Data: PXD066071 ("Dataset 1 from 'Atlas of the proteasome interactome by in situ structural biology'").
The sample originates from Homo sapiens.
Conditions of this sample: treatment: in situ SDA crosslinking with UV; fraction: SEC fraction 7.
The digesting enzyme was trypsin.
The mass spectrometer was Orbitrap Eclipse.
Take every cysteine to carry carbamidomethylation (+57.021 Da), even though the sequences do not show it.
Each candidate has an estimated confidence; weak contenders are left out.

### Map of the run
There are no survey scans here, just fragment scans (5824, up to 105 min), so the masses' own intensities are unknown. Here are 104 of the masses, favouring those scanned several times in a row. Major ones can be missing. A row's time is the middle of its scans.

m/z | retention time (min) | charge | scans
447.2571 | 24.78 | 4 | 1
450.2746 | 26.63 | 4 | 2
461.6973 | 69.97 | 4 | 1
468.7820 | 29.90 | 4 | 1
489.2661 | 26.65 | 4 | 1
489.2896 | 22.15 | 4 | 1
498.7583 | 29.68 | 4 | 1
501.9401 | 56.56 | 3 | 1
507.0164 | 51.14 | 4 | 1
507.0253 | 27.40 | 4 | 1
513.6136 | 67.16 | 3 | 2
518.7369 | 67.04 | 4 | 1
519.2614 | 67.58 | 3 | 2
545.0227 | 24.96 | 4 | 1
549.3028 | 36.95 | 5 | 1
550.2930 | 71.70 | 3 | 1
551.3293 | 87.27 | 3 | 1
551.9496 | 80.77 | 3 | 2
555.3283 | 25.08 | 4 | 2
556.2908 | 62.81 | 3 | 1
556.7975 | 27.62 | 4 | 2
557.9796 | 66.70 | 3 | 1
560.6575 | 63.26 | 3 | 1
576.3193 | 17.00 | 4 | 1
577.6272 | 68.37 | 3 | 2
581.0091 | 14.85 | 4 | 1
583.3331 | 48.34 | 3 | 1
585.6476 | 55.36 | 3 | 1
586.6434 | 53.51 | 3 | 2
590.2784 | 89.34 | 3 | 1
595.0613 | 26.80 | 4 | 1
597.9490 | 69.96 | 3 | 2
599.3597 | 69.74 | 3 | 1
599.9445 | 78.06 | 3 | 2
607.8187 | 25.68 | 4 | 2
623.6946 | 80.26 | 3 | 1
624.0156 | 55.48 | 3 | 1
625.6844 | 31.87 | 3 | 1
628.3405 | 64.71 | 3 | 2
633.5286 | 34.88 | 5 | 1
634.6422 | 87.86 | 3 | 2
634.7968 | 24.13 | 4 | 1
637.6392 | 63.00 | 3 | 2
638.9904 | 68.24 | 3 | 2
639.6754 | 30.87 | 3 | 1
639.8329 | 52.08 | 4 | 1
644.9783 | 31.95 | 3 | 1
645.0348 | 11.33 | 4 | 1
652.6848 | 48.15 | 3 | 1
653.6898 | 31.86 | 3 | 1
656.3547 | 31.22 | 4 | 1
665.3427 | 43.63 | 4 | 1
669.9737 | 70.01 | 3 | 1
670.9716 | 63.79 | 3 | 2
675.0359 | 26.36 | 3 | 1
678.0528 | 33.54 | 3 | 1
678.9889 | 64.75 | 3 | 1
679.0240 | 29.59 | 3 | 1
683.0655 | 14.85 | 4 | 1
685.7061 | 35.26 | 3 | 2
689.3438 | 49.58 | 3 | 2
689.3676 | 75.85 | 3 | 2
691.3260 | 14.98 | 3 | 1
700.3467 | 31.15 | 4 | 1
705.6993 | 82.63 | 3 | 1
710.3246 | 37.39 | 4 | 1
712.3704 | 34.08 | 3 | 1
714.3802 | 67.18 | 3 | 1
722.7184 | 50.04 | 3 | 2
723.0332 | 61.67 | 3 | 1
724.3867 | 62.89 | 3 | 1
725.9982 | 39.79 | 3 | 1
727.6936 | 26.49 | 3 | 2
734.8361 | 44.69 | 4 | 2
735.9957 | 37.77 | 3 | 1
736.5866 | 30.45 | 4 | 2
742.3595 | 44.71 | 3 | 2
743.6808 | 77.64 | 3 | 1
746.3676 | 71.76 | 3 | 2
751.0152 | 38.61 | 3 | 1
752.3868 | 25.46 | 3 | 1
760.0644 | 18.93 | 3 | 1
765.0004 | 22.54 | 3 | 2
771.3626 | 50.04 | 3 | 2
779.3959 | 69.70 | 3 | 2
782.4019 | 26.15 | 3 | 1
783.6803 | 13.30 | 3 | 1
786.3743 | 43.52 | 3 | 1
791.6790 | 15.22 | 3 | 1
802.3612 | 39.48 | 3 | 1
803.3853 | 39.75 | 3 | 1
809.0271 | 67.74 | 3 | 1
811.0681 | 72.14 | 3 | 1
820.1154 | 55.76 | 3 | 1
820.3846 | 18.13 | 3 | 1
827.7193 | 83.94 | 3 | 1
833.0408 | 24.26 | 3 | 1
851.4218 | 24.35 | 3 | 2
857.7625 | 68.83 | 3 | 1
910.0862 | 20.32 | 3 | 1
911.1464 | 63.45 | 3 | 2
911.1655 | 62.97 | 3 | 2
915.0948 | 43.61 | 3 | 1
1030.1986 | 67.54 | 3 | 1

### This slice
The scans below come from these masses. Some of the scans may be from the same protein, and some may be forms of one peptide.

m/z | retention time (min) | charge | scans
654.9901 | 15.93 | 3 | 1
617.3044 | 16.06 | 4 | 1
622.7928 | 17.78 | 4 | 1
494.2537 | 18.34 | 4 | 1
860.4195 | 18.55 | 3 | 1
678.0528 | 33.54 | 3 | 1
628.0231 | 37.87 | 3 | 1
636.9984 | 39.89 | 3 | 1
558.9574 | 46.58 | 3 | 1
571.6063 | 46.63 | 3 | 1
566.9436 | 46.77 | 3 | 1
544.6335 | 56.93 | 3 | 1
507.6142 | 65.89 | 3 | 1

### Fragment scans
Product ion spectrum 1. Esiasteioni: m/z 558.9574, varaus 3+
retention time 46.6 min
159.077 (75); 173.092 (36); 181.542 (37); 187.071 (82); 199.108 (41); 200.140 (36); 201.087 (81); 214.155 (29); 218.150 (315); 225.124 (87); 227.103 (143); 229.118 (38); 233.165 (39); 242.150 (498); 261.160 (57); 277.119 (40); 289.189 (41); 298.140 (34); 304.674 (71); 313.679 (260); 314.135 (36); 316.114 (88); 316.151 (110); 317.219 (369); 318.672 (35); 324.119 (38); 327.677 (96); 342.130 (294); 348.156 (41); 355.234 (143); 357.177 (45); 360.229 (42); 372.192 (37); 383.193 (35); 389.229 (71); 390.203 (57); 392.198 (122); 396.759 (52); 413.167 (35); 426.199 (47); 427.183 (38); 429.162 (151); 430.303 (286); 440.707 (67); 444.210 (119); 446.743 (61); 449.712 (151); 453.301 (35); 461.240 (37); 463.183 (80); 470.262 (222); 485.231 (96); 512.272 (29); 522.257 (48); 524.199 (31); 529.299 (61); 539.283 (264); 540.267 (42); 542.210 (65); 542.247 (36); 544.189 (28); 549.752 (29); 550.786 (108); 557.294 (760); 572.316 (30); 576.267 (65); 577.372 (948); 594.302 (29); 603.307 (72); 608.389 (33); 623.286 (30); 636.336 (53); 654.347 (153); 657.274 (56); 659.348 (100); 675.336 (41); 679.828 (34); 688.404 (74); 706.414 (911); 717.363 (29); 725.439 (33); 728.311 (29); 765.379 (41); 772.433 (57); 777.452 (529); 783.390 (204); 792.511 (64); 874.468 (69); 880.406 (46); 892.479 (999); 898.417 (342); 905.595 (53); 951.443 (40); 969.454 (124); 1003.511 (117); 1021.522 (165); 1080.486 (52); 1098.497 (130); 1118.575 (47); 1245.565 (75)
Best hit: LQLDSPEDAEFIVAK
Probability: 0.99
From: 26S proteasome non-ATPase regulatory subunit 3 (PSMD3, O43242)
Fragment ions: DA-CO internal 159.077, AE-CO internal 173.092, DA internal 187.071, PE-CO internal 199.108, y2-H2O 200.140, AE internal 201.087, a2 214.155, y2 218.150, b2-NH3 225.124, PE internal 227.103, LD internal 229.118, FI-CO internal 233.165, b2 242.150, FI internal 261.160, EF internal 277.119, y5^2+ 289.189, LDS-H2O internal 298.140, SPE internal 314.135, EDA internal 316.114, LDS internal 316.151, y3 317.219, PED-H2O internal 324.119, PED internal 342.130, AEF internal 348.156, b3 355.234, QLD internal 357.177, FIV internal 360.229, EFI-H2O internal 372.192, y7^2+ 389.229, EFI internal 390.203, PEDA internal 413.167, DSPE internal 429.162, y4 430.303, QLDS internal 444.210, y8^2+ 446.743, AEFI internal 461.240, DAEF internal 463.183, b4 470.262, a5 529.299, b5-H2O 539.283, b5-NH3 540.267, PEDAE internal 542.210, y10-H2O^2+ 550.786, b5 557.294, y5 577.372, y11-H2O^2+ 594.302, y11^2+ 603.307, b6-H2O 636.336, b6 654.347, y6-H2O 688.404, y6 706.414, y13^2+ 717.363, b7-H2O 765.379, y7 777.452, b7 783.390, y8-H2O 874.468, b8-H2O 880.406, y8 892.479, b8 898.417, b9-H2O 951.443, b9 969.454, y9-H2O 1003.511, y9 1021.522, b10-H2O 1080.486, b10 1098.497, y10 1118.575, b11 1245.565

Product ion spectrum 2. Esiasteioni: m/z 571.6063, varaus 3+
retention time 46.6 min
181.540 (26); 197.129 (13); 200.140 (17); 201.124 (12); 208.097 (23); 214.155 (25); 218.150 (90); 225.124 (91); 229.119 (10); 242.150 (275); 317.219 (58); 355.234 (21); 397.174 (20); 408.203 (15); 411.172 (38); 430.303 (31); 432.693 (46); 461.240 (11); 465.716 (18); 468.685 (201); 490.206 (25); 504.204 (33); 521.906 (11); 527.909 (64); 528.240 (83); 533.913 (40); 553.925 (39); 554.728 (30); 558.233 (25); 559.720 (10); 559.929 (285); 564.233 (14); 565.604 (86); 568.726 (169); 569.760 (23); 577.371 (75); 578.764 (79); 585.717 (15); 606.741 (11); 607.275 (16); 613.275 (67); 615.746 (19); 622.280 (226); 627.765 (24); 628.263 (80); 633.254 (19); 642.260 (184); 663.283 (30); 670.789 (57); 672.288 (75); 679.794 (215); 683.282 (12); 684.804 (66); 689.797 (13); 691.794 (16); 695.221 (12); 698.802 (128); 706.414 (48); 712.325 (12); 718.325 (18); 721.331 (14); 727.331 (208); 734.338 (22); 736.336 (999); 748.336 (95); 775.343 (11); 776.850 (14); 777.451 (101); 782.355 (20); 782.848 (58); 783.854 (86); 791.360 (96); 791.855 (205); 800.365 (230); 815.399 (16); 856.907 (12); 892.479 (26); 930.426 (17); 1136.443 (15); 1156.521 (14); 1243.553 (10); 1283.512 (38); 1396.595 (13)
Best hit: not identified

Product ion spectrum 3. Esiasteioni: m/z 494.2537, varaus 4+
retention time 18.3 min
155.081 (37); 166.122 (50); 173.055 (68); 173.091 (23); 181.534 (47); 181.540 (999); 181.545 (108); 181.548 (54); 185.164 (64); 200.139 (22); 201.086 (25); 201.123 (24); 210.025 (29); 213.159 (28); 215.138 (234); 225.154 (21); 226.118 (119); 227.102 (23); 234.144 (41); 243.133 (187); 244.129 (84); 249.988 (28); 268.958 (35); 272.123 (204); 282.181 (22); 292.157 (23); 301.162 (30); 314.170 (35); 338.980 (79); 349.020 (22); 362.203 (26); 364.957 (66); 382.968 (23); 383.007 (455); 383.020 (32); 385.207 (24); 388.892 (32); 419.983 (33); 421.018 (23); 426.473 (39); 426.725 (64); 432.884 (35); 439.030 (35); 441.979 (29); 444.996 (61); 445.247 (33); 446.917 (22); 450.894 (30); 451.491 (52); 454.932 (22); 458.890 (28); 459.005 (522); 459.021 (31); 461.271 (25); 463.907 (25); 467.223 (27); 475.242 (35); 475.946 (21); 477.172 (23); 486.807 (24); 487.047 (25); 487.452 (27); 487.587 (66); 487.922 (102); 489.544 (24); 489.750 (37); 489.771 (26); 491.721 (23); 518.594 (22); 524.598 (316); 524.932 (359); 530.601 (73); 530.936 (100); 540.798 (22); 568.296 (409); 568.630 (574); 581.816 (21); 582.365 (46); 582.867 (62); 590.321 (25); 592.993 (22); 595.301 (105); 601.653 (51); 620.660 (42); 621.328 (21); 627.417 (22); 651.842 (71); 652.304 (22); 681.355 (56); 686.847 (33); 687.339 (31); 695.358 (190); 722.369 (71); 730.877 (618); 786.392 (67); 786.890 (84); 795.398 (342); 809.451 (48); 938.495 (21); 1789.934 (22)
Best hit: DGVIEASINHEKGYVQSK
Probability: 0.99
From: 26S proteasome non-ATPase regulatory subunit 3 (PSMD3, O43242)
Fragment ions: b2 173.055, y3-NH3^2+ 173.091, y2 234.144, a3 244.129, b3 272.123, IEA internal 314.170, y3 362.203, b4 385.207, y15^4+ 426.473, y15^4+ 13C 426.725, b13^3+ 450.894, y4 461.271, y12^3+ 463.907, y13^3+ 487.587, y13^3+ 13C 487.922, parent-H2O^4+ 489.750, y14^3+ 530.601, y14^3+ 13C 530.936, y15^3+ 568.296, y15^3+ 13C 568.630, y10^2+ 595.301, y11^2+ 651.842, y6 681.355, y12-NH3^2+ 686.847, y12^2+ 695.358, y13-NH3^2+ 722.369, y13^2+ 730.877, y14-H2O^2+ 786.392, y14-NH3^2+ 786.890, y14^2+ 795.398, y7 809.451, y8 938.495

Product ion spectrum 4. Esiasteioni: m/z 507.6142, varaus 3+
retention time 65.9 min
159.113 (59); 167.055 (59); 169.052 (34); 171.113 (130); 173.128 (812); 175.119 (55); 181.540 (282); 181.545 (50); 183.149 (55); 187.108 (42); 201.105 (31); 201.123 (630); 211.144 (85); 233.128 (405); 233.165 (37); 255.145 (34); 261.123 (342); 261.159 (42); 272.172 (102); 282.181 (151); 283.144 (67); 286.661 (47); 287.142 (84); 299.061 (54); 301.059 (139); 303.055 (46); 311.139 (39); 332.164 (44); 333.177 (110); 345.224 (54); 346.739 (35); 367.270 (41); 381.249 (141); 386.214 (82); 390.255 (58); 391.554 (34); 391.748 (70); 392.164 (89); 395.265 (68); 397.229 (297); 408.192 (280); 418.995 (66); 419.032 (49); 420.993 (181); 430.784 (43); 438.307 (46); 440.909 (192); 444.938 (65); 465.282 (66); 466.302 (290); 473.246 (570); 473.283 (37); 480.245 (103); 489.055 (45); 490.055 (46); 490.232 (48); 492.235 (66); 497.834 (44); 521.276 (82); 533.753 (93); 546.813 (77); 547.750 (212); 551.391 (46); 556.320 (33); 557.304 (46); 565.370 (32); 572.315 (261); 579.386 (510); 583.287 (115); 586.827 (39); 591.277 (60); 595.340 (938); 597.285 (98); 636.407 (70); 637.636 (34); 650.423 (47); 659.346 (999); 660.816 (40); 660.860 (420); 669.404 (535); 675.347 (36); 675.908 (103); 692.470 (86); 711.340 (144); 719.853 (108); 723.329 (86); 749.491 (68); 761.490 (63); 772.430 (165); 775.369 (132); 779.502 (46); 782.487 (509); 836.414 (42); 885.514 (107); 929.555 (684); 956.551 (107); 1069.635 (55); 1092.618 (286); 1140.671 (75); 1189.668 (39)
Best hit: SLMPYFLLT[Dehydrated]QAVR
Probability: 0.55
Alternative assignments: something else (0.45)
From: 26S proteasome non-ATPase regulatory subunit 3 (PSMD3, O43242), if the peptide is right
Fragment ions: a2 173.128, y1 175.119, b2 201.123, b3 332.164, y3 345.224, y7^2+ 391.748, MPY internal 392.164, y10^3+ 397.229, PYF internal 408.192, y11^3+ 440.909, y8^2+ 465.282, y4 473.283, PYFL internal 521.276, y9^2+ 546.813, y5 556.320, y10-NH3^2+ 586.827, y10^2+ 595.340, y11^2+ 660.860, y6 669.404, y7 782.487, y8 929.555, y9 1092.618, y10 1189.668

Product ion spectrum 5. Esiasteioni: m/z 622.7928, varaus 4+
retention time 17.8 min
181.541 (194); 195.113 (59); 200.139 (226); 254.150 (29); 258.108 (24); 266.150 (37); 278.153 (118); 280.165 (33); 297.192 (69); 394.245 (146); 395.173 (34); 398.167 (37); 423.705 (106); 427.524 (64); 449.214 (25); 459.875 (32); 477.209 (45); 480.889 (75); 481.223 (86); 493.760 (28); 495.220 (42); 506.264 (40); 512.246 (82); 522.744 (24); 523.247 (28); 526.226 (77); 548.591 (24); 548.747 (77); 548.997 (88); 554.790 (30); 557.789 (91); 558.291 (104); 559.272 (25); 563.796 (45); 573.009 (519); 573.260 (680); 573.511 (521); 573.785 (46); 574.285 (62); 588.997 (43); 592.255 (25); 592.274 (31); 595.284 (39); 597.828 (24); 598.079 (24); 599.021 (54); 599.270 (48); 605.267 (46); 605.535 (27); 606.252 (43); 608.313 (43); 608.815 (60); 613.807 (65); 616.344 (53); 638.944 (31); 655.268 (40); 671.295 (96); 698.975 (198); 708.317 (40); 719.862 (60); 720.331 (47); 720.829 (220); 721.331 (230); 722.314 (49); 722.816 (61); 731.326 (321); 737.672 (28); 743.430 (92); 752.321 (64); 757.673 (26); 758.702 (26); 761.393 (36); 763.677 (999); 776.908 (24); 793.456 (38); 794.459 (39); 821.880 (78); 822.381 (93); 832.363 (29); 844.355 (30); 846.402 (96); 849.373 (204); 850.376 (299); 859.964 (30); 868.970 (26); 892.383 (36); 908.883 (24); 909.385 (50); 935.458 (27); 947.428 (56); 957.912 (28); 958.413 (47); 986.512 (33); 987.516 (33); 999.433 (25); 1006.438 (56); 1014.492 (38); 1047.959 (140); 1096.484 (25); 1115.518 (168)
Best hit: AKPPPGGGEQEPPPPPAPQDVEMK with a calcium ion in place of two protons (+37.947 Da); the site is not settled
Probability: 0.40
Alternative assignments: something else (0.60)
From: 26S proteasome non-ATPase regulatory subunit 3 (PSMD3, O43242), if the peptide is right
Fragment ions: b2 200.139, b6-NH3^2+ 266.150, y2 278.153, b3-NH3 280.165, b3 297.192, b4 394.245, y7^2+ 423.705, y4 506.264, y21^4+ 548.747, y21^4+ 13C 548.997, y22^4+ 573.009, y22^4+ 13C 573.260, y22^4+ 13C2 573.511, b12^2+ 592.255, b17^2+ 821.880, b17^2+ 13C 822.381, y7 846.402, y15^2+ 849.373, y19^2+ 999.433, y9 1014.492, y20^2+ 1047.959, y21^2+ 1096.484

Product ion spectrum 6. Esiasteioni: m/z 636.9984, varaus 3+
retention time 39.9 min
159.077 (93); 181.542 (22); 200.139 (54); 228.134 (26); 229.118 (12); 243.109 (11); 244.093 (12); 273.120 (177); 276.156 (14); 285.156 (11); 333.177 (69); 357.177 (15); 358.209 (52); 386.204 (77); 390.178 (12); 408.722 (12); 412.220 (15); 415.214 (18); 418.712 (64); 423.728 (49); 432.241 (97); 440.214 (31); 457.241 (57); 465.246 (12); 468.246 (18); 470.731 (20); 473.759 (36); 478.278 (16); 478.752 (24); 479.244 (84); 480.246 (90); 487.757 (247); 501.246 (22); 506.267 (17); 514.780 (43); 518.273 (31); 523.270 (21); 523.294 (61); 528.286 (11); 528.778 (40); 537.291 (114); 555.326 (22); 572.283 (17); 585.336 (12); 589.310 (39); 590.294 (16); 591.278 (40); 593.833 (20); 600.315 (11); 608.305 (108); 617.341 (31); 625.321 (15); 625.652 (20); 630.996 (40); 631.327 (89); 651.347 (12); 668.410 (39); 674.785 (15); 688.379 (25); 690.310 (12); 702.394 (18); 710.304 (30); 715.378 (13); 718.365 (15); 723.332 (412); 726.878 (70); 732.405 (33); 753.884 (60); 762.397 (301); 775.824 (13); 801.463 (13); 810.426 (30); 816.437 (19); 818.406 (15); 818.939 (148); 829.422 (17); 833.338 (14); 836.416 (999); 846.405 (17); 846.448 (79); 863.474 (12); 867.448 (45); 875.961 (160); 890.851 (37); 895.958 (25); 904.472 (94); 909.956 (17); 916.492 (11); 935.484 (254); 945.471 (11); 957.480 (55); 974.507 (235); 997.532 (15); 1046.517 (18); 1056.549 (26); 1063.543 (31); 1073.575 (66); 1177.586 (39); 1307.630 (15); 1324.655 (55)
Best hit: TGNLAKFNQVLDQFGEK
Probability: 0.99
From: 26S proteasome non-ATPase regulatory subunit 3 (PSMD3, O43242)
Fragment ions: b2 159.077, AK internal 200.139, NL internal 228.134, LD internal 229.118, NQ internal 243.109, DQ internal 244.093, b3 273.120, y2 276.156, GNL internal 285.156, y3 333.177, LDQ internal 357.177, a4 358.209, b4 386.204, FNQ internal 390.178, b8-NH3^2+ 415.214, y7^2+ 418.712, b8^2+ 423.728, b5-NH3 440.214, b5 457.241, y8^2+ 468.246, b9-H2O^2+ 478.752, b9-NH3^2+ 479.244, y4 480.246, b9^2+ 487.757, KFNQ internal 518.273, y9-H2O^2+ 523.270, b10-H2O^2+ 528.286, b10-NH3^2+ 528.778, b10^2+ 537.291, b6 585.336, y5-H2O 590.294, y5-NH3 591.278, b11^2+ 593.833, y5 608.305, parent-H2O^3+ 630.996, parent-NH3^3+ 631.327, b12^2+ 651.347, b13^2+ 715.378, y12-NH3^2+ 718.365, y6 723.332, y12^2+ 726.878, b7 732.405, y13-NH3^2+ 753.884, y13^2+ 762.397, y14-NH3^2+ 810.426, y7-H2O 818.406, y14^2+ 818.939, b8-NH3 829.422, y7 836.416, b8 846.448, y15-NH3^2+ 867.448, y15^2+ 875.961, y16-NH3^2+ 895.958, y16^2+ 904.472, y8 935.484, b9-NH3 957.480, b9 974.507, y9-NH3 1046.517, b10-NH3 1056.549, y9 1063.543, b10 1073.575, y10 1177.586, y11-NH3 1307.630, y11 1324.655

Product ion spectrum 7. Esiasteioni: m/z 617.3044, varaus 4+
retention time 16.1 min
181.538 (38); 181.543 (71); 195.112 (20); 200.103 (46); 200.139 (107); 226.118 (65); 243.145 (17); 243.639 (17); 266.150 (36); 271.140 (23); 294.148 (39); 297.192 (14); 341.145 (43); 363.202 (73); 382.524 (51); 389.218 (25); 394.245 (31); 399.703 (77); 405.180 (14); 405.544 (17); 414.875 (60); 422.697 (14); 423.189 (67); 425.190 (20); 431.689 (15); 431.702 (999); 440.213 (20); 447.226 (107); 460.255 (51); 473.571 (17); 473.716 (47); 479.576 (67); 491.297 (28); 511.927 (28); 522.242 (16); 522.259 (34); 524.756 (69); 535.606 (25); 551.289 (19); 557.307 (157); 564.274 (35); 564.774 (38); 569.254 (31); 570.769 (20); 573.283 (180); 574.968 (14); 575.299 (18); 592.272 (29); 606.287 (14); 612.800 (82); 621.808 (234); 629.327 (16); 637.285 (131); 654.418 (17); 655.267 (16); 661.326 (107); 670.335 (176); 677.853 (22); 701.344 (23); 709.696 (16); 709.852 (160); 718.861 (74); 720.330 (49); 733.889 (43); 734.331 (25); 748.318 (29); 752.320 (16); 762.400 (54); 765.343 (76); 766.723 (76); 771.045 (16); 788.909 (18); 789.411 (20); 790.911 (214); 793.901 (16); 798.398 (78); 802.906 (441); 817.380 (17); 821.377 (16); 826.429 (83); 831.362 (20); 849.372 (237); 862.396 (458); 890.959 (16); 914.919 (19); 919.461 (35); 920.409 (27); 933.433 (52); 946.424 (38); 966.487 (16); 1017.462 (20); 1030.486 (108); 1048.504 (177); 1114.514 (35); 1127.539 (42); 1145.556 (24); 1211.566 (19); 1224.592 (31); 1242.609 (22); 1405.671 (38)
Best hit: AKPPPGGGEQEPPPPPAPQDVEM[Oxidation]K
Probability: 0.99
From: 26S proteasome non-ATPase regulatory subunit 3 (PSMD3, O43242)
Fragment ions: PP internal 195.112, b2 200.139, PQ internal 226.118, b6-NH3^2+ 266.150, y2 294.148, b3 297.192, PQD internal 341.145, PPPA internal 363.202, PPPP internal 389.218, b4 394.245, y7-CH4SO^2+ 399.703, y3-H2O 405.180, y7-H2O^2+ 422.697, y3 423.189, y7^2+ 431.702, PQDV internal 440.213, PPPPA internal 460.255, b5 491.297, y4 522.259, b11^2+ 524.756, PPPPPA internal 557.307, y10^2+ 564.274, b12-NH3^2+ 564.774, PQDVE internal 569.254, b12^2+ 573.283, PPAPQD internal 606.287, y11^2+ 612.800, b13^2+ 621.808, y12-CH4SO^2+ 629.327, y5 637.285, y12^2+ 661.326, b14^2+ 670.335, y13-CH4SO^2+ 677.853, y13-NH3^2+ 701.344, y13^2+ 709.852, b15^2+ 718.861, y6-NH3 748.318, y6 765.343, b17-H2O^2+ 793.901, y7-CH4SO 798.398, b17^2+ 802.906, y7 862.396, b10 919.461, y8 933.433, y9-CH4SO 966.487, y9 1030.486, b11 1048.504, y10 1127.539, b12 1145.556, y11 1224.592, b13 1242.609

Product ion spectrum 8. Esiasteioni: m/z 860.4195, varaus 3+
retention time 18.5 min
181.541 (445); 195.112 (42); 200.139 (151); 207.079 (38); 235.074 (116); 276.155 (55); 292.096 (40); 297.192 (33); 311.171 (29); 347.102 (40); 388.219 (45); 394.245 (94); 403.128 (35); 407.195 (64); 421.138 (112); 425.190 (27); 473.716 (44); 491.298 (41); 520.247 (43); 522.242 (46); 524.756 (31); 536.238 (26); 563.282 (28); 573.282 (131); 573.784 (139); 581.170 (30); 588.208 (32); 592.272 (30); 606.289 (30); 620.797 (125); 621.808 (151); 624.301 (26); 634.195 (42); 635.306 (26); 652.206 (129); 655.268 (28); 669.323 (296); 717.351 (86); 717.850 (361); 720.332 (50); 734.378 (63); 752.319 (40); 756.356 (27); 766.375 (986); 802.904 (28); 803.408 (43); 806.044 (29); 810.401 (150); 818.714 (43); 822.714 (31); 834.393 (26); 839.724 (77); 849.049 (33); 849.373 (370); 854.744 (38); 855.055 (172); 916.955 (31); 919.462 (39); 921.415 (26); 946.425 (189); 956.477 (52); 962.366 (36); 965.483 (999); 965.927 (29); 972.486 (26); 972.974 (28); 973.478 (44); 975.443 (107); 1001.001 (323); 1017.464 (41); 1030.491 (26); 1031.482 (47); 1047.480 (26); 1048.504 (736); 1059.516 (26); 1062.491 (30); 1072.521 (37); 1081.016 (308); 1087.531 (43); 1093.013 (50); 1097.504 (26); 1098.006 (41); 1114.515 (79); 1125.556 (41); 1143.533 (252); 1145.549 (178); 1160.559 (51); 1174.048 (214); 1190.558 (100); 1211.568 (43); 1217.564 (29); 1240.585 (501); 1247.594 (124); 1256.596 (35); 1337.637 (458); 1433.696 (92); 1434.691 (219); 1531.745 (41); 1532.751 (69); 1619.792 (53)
Against scan 7, the neutral mass is about 113.05 Da heavier. The peaks in common include scan 7's b5, b10, b11, b11^2+, b12, b12^2+, b13^2+ and b17^2+. Shifted by that mass: scan 7's y2 to 407.195 (y3 here), y3 to 536.238 (y4 here), y4 to 635.306 (y5 here), y7 to 975.443 (y8 here), y9 to 1143.533 (y10 here).
Best hit: AKPPPGGGEQEPPPPPAPQDVEMKE
Probability: 0.98
From: 26S proteasome non-ATPase regulatory subunit 3 (PSMD3, O43242)
Fragment ions: PP internal 195.112, b2 200.139, y2 276.155, b3 297.192, b4 394.245, y3 407.195, b5 491.298, b11^2+ 524.756, y4 536.238, b12^2+ 573.282, b12^2+ 13C 573.784, PPAPQD internal 606.289, y11^2+ 620.797, b13^2+ 621.808, y5 635.306, y12^2+ 669.323, y13^2+ 717.850, y14^2+ 766.375, b17^2+ 802.904, b17^2+ 13C 803.408, parent-NH3^3+ 854.744, b10 919.462, b20^2+ 972.974, b20^2+ 13C 973.478, y8 975.443, b11-H2O 1030.491, b11-NH3 1031.482, b11 1048.504, y10 1143.533, b12 1145.549, y23^2+ 1190.558, y11 1240.585, y12 1337.637, y13 1434.691, y14 1531.745, y14 13C 1532.751

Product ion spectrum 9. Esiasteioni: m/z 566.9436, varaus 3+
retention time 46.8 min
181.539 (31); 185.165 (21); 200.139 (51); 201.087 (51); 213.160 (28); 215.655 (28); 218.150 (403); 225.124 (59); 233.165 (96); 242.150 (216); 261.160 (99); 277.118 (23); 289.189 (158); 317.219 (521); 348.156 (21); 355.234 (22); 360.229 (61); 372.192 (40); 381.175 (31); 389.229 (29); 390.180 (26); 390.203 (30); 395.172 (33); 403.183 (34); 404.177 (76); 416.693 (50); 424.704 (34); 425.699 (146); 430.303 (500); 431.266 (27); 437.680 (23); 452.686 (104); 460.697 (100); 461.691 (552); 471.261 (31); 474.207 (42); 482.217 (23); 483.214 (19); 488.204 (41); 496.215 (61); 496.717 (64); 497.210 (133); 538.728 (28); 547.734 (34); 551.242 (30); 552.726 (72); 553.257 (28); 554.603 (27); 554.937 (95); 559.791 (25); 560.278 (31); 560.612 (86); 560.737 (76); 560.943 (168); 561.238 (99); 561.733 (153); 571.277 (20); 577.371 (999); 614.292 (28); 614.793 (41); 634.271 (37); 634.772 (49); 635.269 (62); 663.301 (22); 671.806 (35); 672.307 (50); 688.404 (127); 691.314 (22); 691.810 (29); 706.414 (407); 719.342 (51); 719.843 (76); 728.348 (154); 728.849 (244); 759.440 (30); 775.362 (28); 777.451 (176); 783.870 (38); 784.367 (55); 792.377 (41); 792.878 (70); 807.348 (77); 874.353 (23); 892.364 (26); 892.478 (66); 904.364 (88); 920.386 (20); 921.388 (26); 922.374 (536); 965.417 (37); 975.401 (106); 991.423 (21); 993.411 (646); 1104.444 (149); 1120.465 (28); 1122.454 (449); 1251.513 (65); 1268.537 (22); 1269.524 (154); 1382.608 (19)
Compared with scan 1, this peptide measures about 23.96 Da heavier. Shared peaks include that scan's y3, y4, y5, y5^2+, y6, y7, y7^2+ and y8. Moved by the same mass: scan 1's b7 to 807.348, b8 to 922.374, b9 to 993.411, b10 to 1122.454, b11 to 1269.524.
Best hit: LQLDSPEDAEFIVAK + an aluminium ion in place of three protons (+23.958 Da) (site open)
Probability: 0.90
From: 26S proteasome non-ATPase regulatory subunit 3 (PSMD3, O43242)
Fragment ions: IV-CO internal 185.165, y2-H2O 200.139, AE internal 201.087, IV internal 213.160, y4^2+ 215.655, y2 218.150, b2-NH3 225.124, FI-CO internal 233.165, b2 242.150, FI internal 261.160, EF internal 277.118, y5^2+ 289.189, y3 317.219, AEF internal 348.156, b3 355.234, FIV internal 360.229, EFI-H2O internal 372.192, y7^2+ 389.229, EFI internal 390.203, y4 430.303, FIVA internal 431.266, y10^2+ 559.791, parent-H2O^3+ 560.943, y5 577.371, y6-H2O 688.404, y6 706.414, y7-H2O 759.440, y7 777.451, y14-H2O^2+ 784.367, b7 807.348, y8 892.478, b8-H2O 904.364, b8 922.374, a9 965.417, b9-H2O 975.401, b9 993.411, b10-H2O 1104.444, b10 1122.454, b11-H2O 1251.513, b11 1269.524, b12 1382.608

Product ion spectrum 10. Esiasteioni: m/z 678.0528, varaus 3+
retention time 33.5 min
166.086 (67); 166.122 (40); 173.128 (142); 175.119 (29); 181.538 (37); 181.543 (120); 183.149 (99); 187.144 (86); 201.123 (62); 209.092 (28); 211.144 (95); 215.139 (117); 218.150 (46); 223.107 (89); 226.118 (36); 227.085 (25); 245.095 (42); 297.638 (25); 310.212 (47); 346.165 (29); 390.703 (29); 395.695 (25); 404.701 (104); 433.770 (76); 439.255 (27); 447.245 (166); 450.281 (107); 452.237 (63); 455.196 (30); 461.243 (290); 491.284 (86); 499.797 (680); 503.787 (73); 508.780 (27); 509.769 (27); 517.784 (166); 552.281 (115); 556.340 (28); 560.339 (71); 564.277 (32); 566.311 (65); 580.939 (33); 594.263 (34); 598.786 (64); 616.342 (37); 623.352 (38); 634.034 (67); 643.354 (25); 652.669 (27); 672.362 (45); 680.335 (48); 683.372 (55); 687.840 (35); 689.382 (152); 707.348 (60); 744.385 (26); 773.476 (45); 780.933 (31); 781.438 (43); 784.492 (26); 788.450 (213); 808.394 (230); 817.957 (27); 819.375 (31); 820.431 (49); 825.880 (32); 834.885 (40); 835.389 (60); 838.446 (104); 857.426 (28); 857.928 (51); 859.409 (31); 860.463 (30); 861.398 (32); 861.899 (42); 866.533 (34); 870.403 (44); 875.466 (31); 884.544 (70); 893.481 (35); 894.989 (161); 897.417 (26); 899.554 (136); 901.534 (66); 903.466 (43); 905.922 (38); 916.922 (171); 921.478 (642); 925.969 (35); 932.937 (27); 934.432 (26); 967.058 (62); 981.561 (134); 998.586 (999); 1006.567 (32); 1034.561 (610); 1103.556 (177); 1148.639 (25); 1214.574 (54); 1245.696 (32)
Best hit: unassigned

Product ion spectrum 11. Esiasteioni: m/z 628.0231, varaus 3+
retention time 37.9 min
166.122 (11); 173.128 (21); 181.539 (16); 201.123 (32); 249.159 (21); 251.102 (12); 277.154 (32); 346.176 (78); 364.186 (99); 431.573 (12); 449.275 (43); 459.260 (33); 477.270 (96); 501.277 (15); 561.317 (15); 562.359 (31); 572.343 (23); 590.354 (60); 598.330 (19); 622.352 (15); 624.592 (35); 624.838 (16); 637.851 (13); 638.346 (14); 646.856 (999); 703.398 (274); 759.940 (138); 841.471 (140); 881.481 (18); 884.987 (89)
Best hit: LSYLLPSARPELGVGPGR
Probability: 0.90
From: Dual E2 ubiquitin-conjugating enzyme/E3 ubiquitin-protein ligase BIRC6 (BIRC6, Q9NR09)
Fragment ions: a2 173.128, b2 201.123, YL-CO internal 249.159, SY internal 251.102, YL internal 277.154, b3-H2O 346.176, b3 364.186, a4 449.275, b4-H2O 459.260, b4 477.270, y16^3+ 561.317, a5 562.359, b5-H2O 572.343, b5 590.354, y12^2+ 598.330, parent-NH3^3+ 622.352, y13-H2O^2+ 637.851, y13-NH3^2+ 638.346, y13^2+ 646.856, y14^2+ 703.398, y15^2+ 759.940, y16^2+ 841.471, y9 881.481, y17^2+ 884.987

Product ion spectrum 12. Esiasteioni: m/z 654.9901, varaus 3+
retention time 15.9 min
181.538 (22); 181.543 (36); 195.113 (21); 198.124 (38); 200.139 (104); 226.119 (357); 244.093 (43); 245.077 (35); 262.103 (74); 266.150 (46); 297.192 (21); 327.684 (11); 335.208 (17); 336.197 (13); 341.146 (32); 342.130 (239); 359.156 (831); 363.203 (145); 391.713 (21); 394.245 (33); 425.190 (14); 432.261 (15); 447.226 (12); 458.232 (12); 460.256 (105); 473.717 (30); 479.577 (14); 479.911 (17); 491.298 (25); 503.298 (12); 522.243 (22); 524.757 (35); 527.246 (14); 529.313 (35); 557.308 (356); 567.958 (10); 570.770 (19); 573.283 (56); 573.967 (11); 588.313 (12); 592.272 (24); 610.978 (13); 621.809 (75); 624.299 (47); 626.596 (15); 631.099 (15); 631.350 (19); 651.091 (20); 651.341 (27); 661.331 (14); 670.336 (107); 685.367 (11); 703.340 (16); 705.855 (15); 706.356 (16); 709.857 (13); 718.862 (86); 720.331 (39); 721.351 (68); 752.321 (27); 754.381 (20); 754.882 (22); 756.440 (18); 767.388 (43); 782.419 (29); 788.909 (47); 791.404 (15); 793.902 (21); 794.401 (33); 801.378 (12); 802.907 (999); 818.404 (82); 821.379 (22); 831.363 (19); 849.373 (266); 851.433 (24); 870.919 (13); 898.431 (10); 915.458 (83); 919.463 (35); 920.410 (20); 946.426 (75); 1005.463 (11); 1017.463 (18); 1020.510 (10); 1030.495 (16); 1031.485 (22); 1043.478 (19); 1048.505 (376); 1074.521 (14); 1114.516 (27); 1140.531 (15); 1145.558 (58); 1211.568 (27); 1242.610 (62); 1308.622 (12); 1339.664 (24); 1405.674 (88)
Compared with scan 8, this peptide measures about 616.29 Da lighter. The peaks in common include scan 8's b5, b10, b11, b11^2+, b12, b12^2+, b13^2+ and b17^2+. Shifted by that mass: that scan's y8 to 359.156 (y3 here), y10 to 527.246 (y5 here), y11 to 624.299 (y6 here), y12 to 721.351 (y7 here), y13 to 818.404 (y8 here).
Best hit: AKPPPGGGEQEPPPPPAPQD
Probability: 0.99
From: 26S proteasome non-ATPase regulatory subunit 3 (PSMD3, O43242)
Fragment ions: PP internal 195.113, PQ-CO internal 198.124, b2 200.139, PQ internal 226.119, y2-H2O 244.093, y2-NH3 245.077, y2 262.103, b6-NH3^2+ 266.150, b3 297.192, y3-H2O 341.146, y3-NH3 342.130, y3 359.156, PPPA internal 363.203, b4 394.245, PPPPA internal 460.256, b5 491.298, b11^2+ 524.757, y5 527.246, PPPPPA internal 557.308, b12^2+ 573.283, b7-NH3 588.313, b13^2+ 621.809, y6 624.299, b14-H2O^2+ 661.331, b14^2+ 670.336, y7-H2O 703.340, b15-H2O^2+ 709.857, b15^2+ 718.862, y7 721.351, b16^2+ 767.388, b9 791.404, b17-H2O^2+ 793.902, b17-NH3^2+ 794.401, y8-NH3 801.378, b17^2+ 802.907, y8 818.404, b18^2+ 851.433, y9-NH3 898.431, y9 915.458, b10 919.463, a11 1020.510, b11-H2O 1030.495, b11-NH3 1031.485, b11 1048.505, b12 1145.558, b13 1242.610, b14 1339.664

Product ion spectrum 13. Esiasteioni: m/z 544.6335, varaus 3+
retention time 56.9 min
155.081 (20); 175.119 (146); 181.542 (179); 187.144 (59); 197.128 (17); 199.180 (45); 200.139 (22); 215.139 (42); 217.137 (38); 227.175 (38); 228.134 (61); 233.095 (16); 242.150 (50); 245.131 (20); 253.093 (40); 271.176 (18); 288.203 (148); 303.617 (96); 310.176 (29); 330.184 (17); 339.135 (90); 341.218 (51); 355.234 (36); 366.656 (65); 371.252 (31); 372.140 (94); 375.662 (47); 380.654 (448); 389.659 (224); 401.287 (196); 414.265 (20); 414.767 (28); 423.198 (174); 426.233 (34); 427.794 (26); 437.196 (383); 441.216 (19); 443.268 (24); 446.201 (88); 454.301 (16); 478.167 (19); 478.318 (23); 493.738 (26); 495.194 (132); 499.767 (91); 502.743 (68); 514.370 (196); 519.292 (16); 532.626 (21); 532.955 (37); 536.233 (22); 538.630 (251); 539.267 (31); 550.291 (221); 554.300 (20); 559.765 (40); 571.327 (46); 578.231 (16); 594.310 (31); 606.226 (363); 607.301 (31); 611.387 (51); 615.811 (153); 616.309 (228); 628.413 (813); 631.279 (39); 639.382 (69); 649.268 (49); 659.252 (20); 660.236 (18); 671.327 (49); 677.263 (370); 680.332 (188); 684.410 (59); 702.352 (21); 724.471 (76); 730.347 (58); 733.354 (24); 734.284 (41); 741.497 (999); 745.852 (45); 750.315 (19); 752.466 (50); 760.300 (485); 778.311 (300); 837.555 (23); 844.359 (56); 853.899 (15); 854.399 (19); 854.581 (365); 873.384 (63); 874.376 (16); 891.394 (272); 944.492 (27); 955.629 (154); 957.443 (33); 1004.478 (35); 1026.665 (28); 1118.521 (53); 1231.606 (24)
Best hit: HDAD[Dehydrated]GQATLLNLLLR
Probability: 0.80
Alternative assignments: something else (0.20)
From: 26S proteasome non-ATPase regulatory subunit 3 (PSMD3, O43242), if the peptide is right
Fragment ions: y1 175.119, TL-CO internal 187.144, TL-H2O internal 197.128, LL-CO internal 199.180, LN-CO internal 200.139, TL internal 215.139, LL internal 227.175, LN internal 228.134, b2 253.093, y2-NH3 271.176, y2 288.203, b6^2+ 303.617, b7^2+ 339.135, LLN internal 341.218, y6^2+ 371.252, b8-H2O^2+ 380.654, b8^2+ 389.659, y3 401.287, y7^2+ 427.794, b9-H2O^2+ 437.196, b9^2+ 446.201, LLNL internal 454.301, b5 478.167, y8^2+ 478.318, b10-H2O^2+ 493.738, b10^2+ 502.743, y4 514.370, parent-H2O^3+ 538.630, b11^2+ 559.765, a6 578.231, b6 606.226, b12-H2O^2+ 607.301, y5-NH3 611.387, b12^2+ 616.309, y5 628.413, a7 649.268, b7-H2O 659.252, b7-NH3 660.236, b7 677.263, y6-NH3 724.471, y6 741.497, a8 750.315, b8-H2O 760.300, b8 778.311, y7-NH3 837.555, y7 854.581, b9-H2O 873.384, b9-NH3 874.376, b9 891.394, y8 955.629, b10 1004.478, y9 1026.665, b11 1118.521, b12 1231.606

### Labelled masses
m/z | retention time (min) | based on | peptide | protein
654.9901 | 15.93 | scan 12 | AKPPPGGGEQEPPPPPAPQD | PSMD3
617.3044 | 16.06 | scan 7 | AKPPPGGGEQEPPPPPAPQDVEM[Oxidation]K | PSMD3
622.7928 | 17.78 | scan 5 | AKPPPGGGEQEPPPPPAPQDVEMK + a calcium ion in place of two protons (+37.947 Da) (site open) (only a guess) | PSMD3, if the peptide is right
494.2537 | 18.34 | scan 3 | DGVIEASINHEKGYVQSK | PSMD3
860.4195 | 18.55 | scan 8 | AKPPPGGGEQEPPPPPAPQDVEMKE | PSMD3
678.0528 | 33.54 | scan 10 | no label | -
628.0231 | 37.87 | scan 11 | LSYLLPSARPELGVGPGR | BIRC6
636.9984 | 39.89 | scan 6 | TGNLAKFNQVLDQFGEK | PSMD3
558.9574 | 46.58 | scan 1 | LQLDSPEDAEFIVAK | PSMD3
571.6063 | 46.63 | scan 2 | no label | -
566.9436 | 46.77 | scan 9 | LQLDSPEDAEFIVAK plus an aluminium ion in place of three protons (+23.958 Da), site not determined | PSMD3
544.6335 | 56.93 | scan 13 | HDAD[Dehydrated]GQATLLNLLLR (uncertain) | PSMD3, if the peptide is right
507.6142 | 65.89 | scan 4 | SLMPYFLLT[Dehydrated]QAVR (uncertain) | PSMD3, if the peptide is right

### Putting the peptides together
- Scans 1, 3, 6, 7, 8, 9 and 12: 6 peptides of 26S proteasome non-ATPase regulatory subunit 3 (PSMD3, O43242). These scans cover residues 15-39, 369-385, 426-440 and 444-461 of its 534 residues. Scans 4, 5 and 13 may belong here too.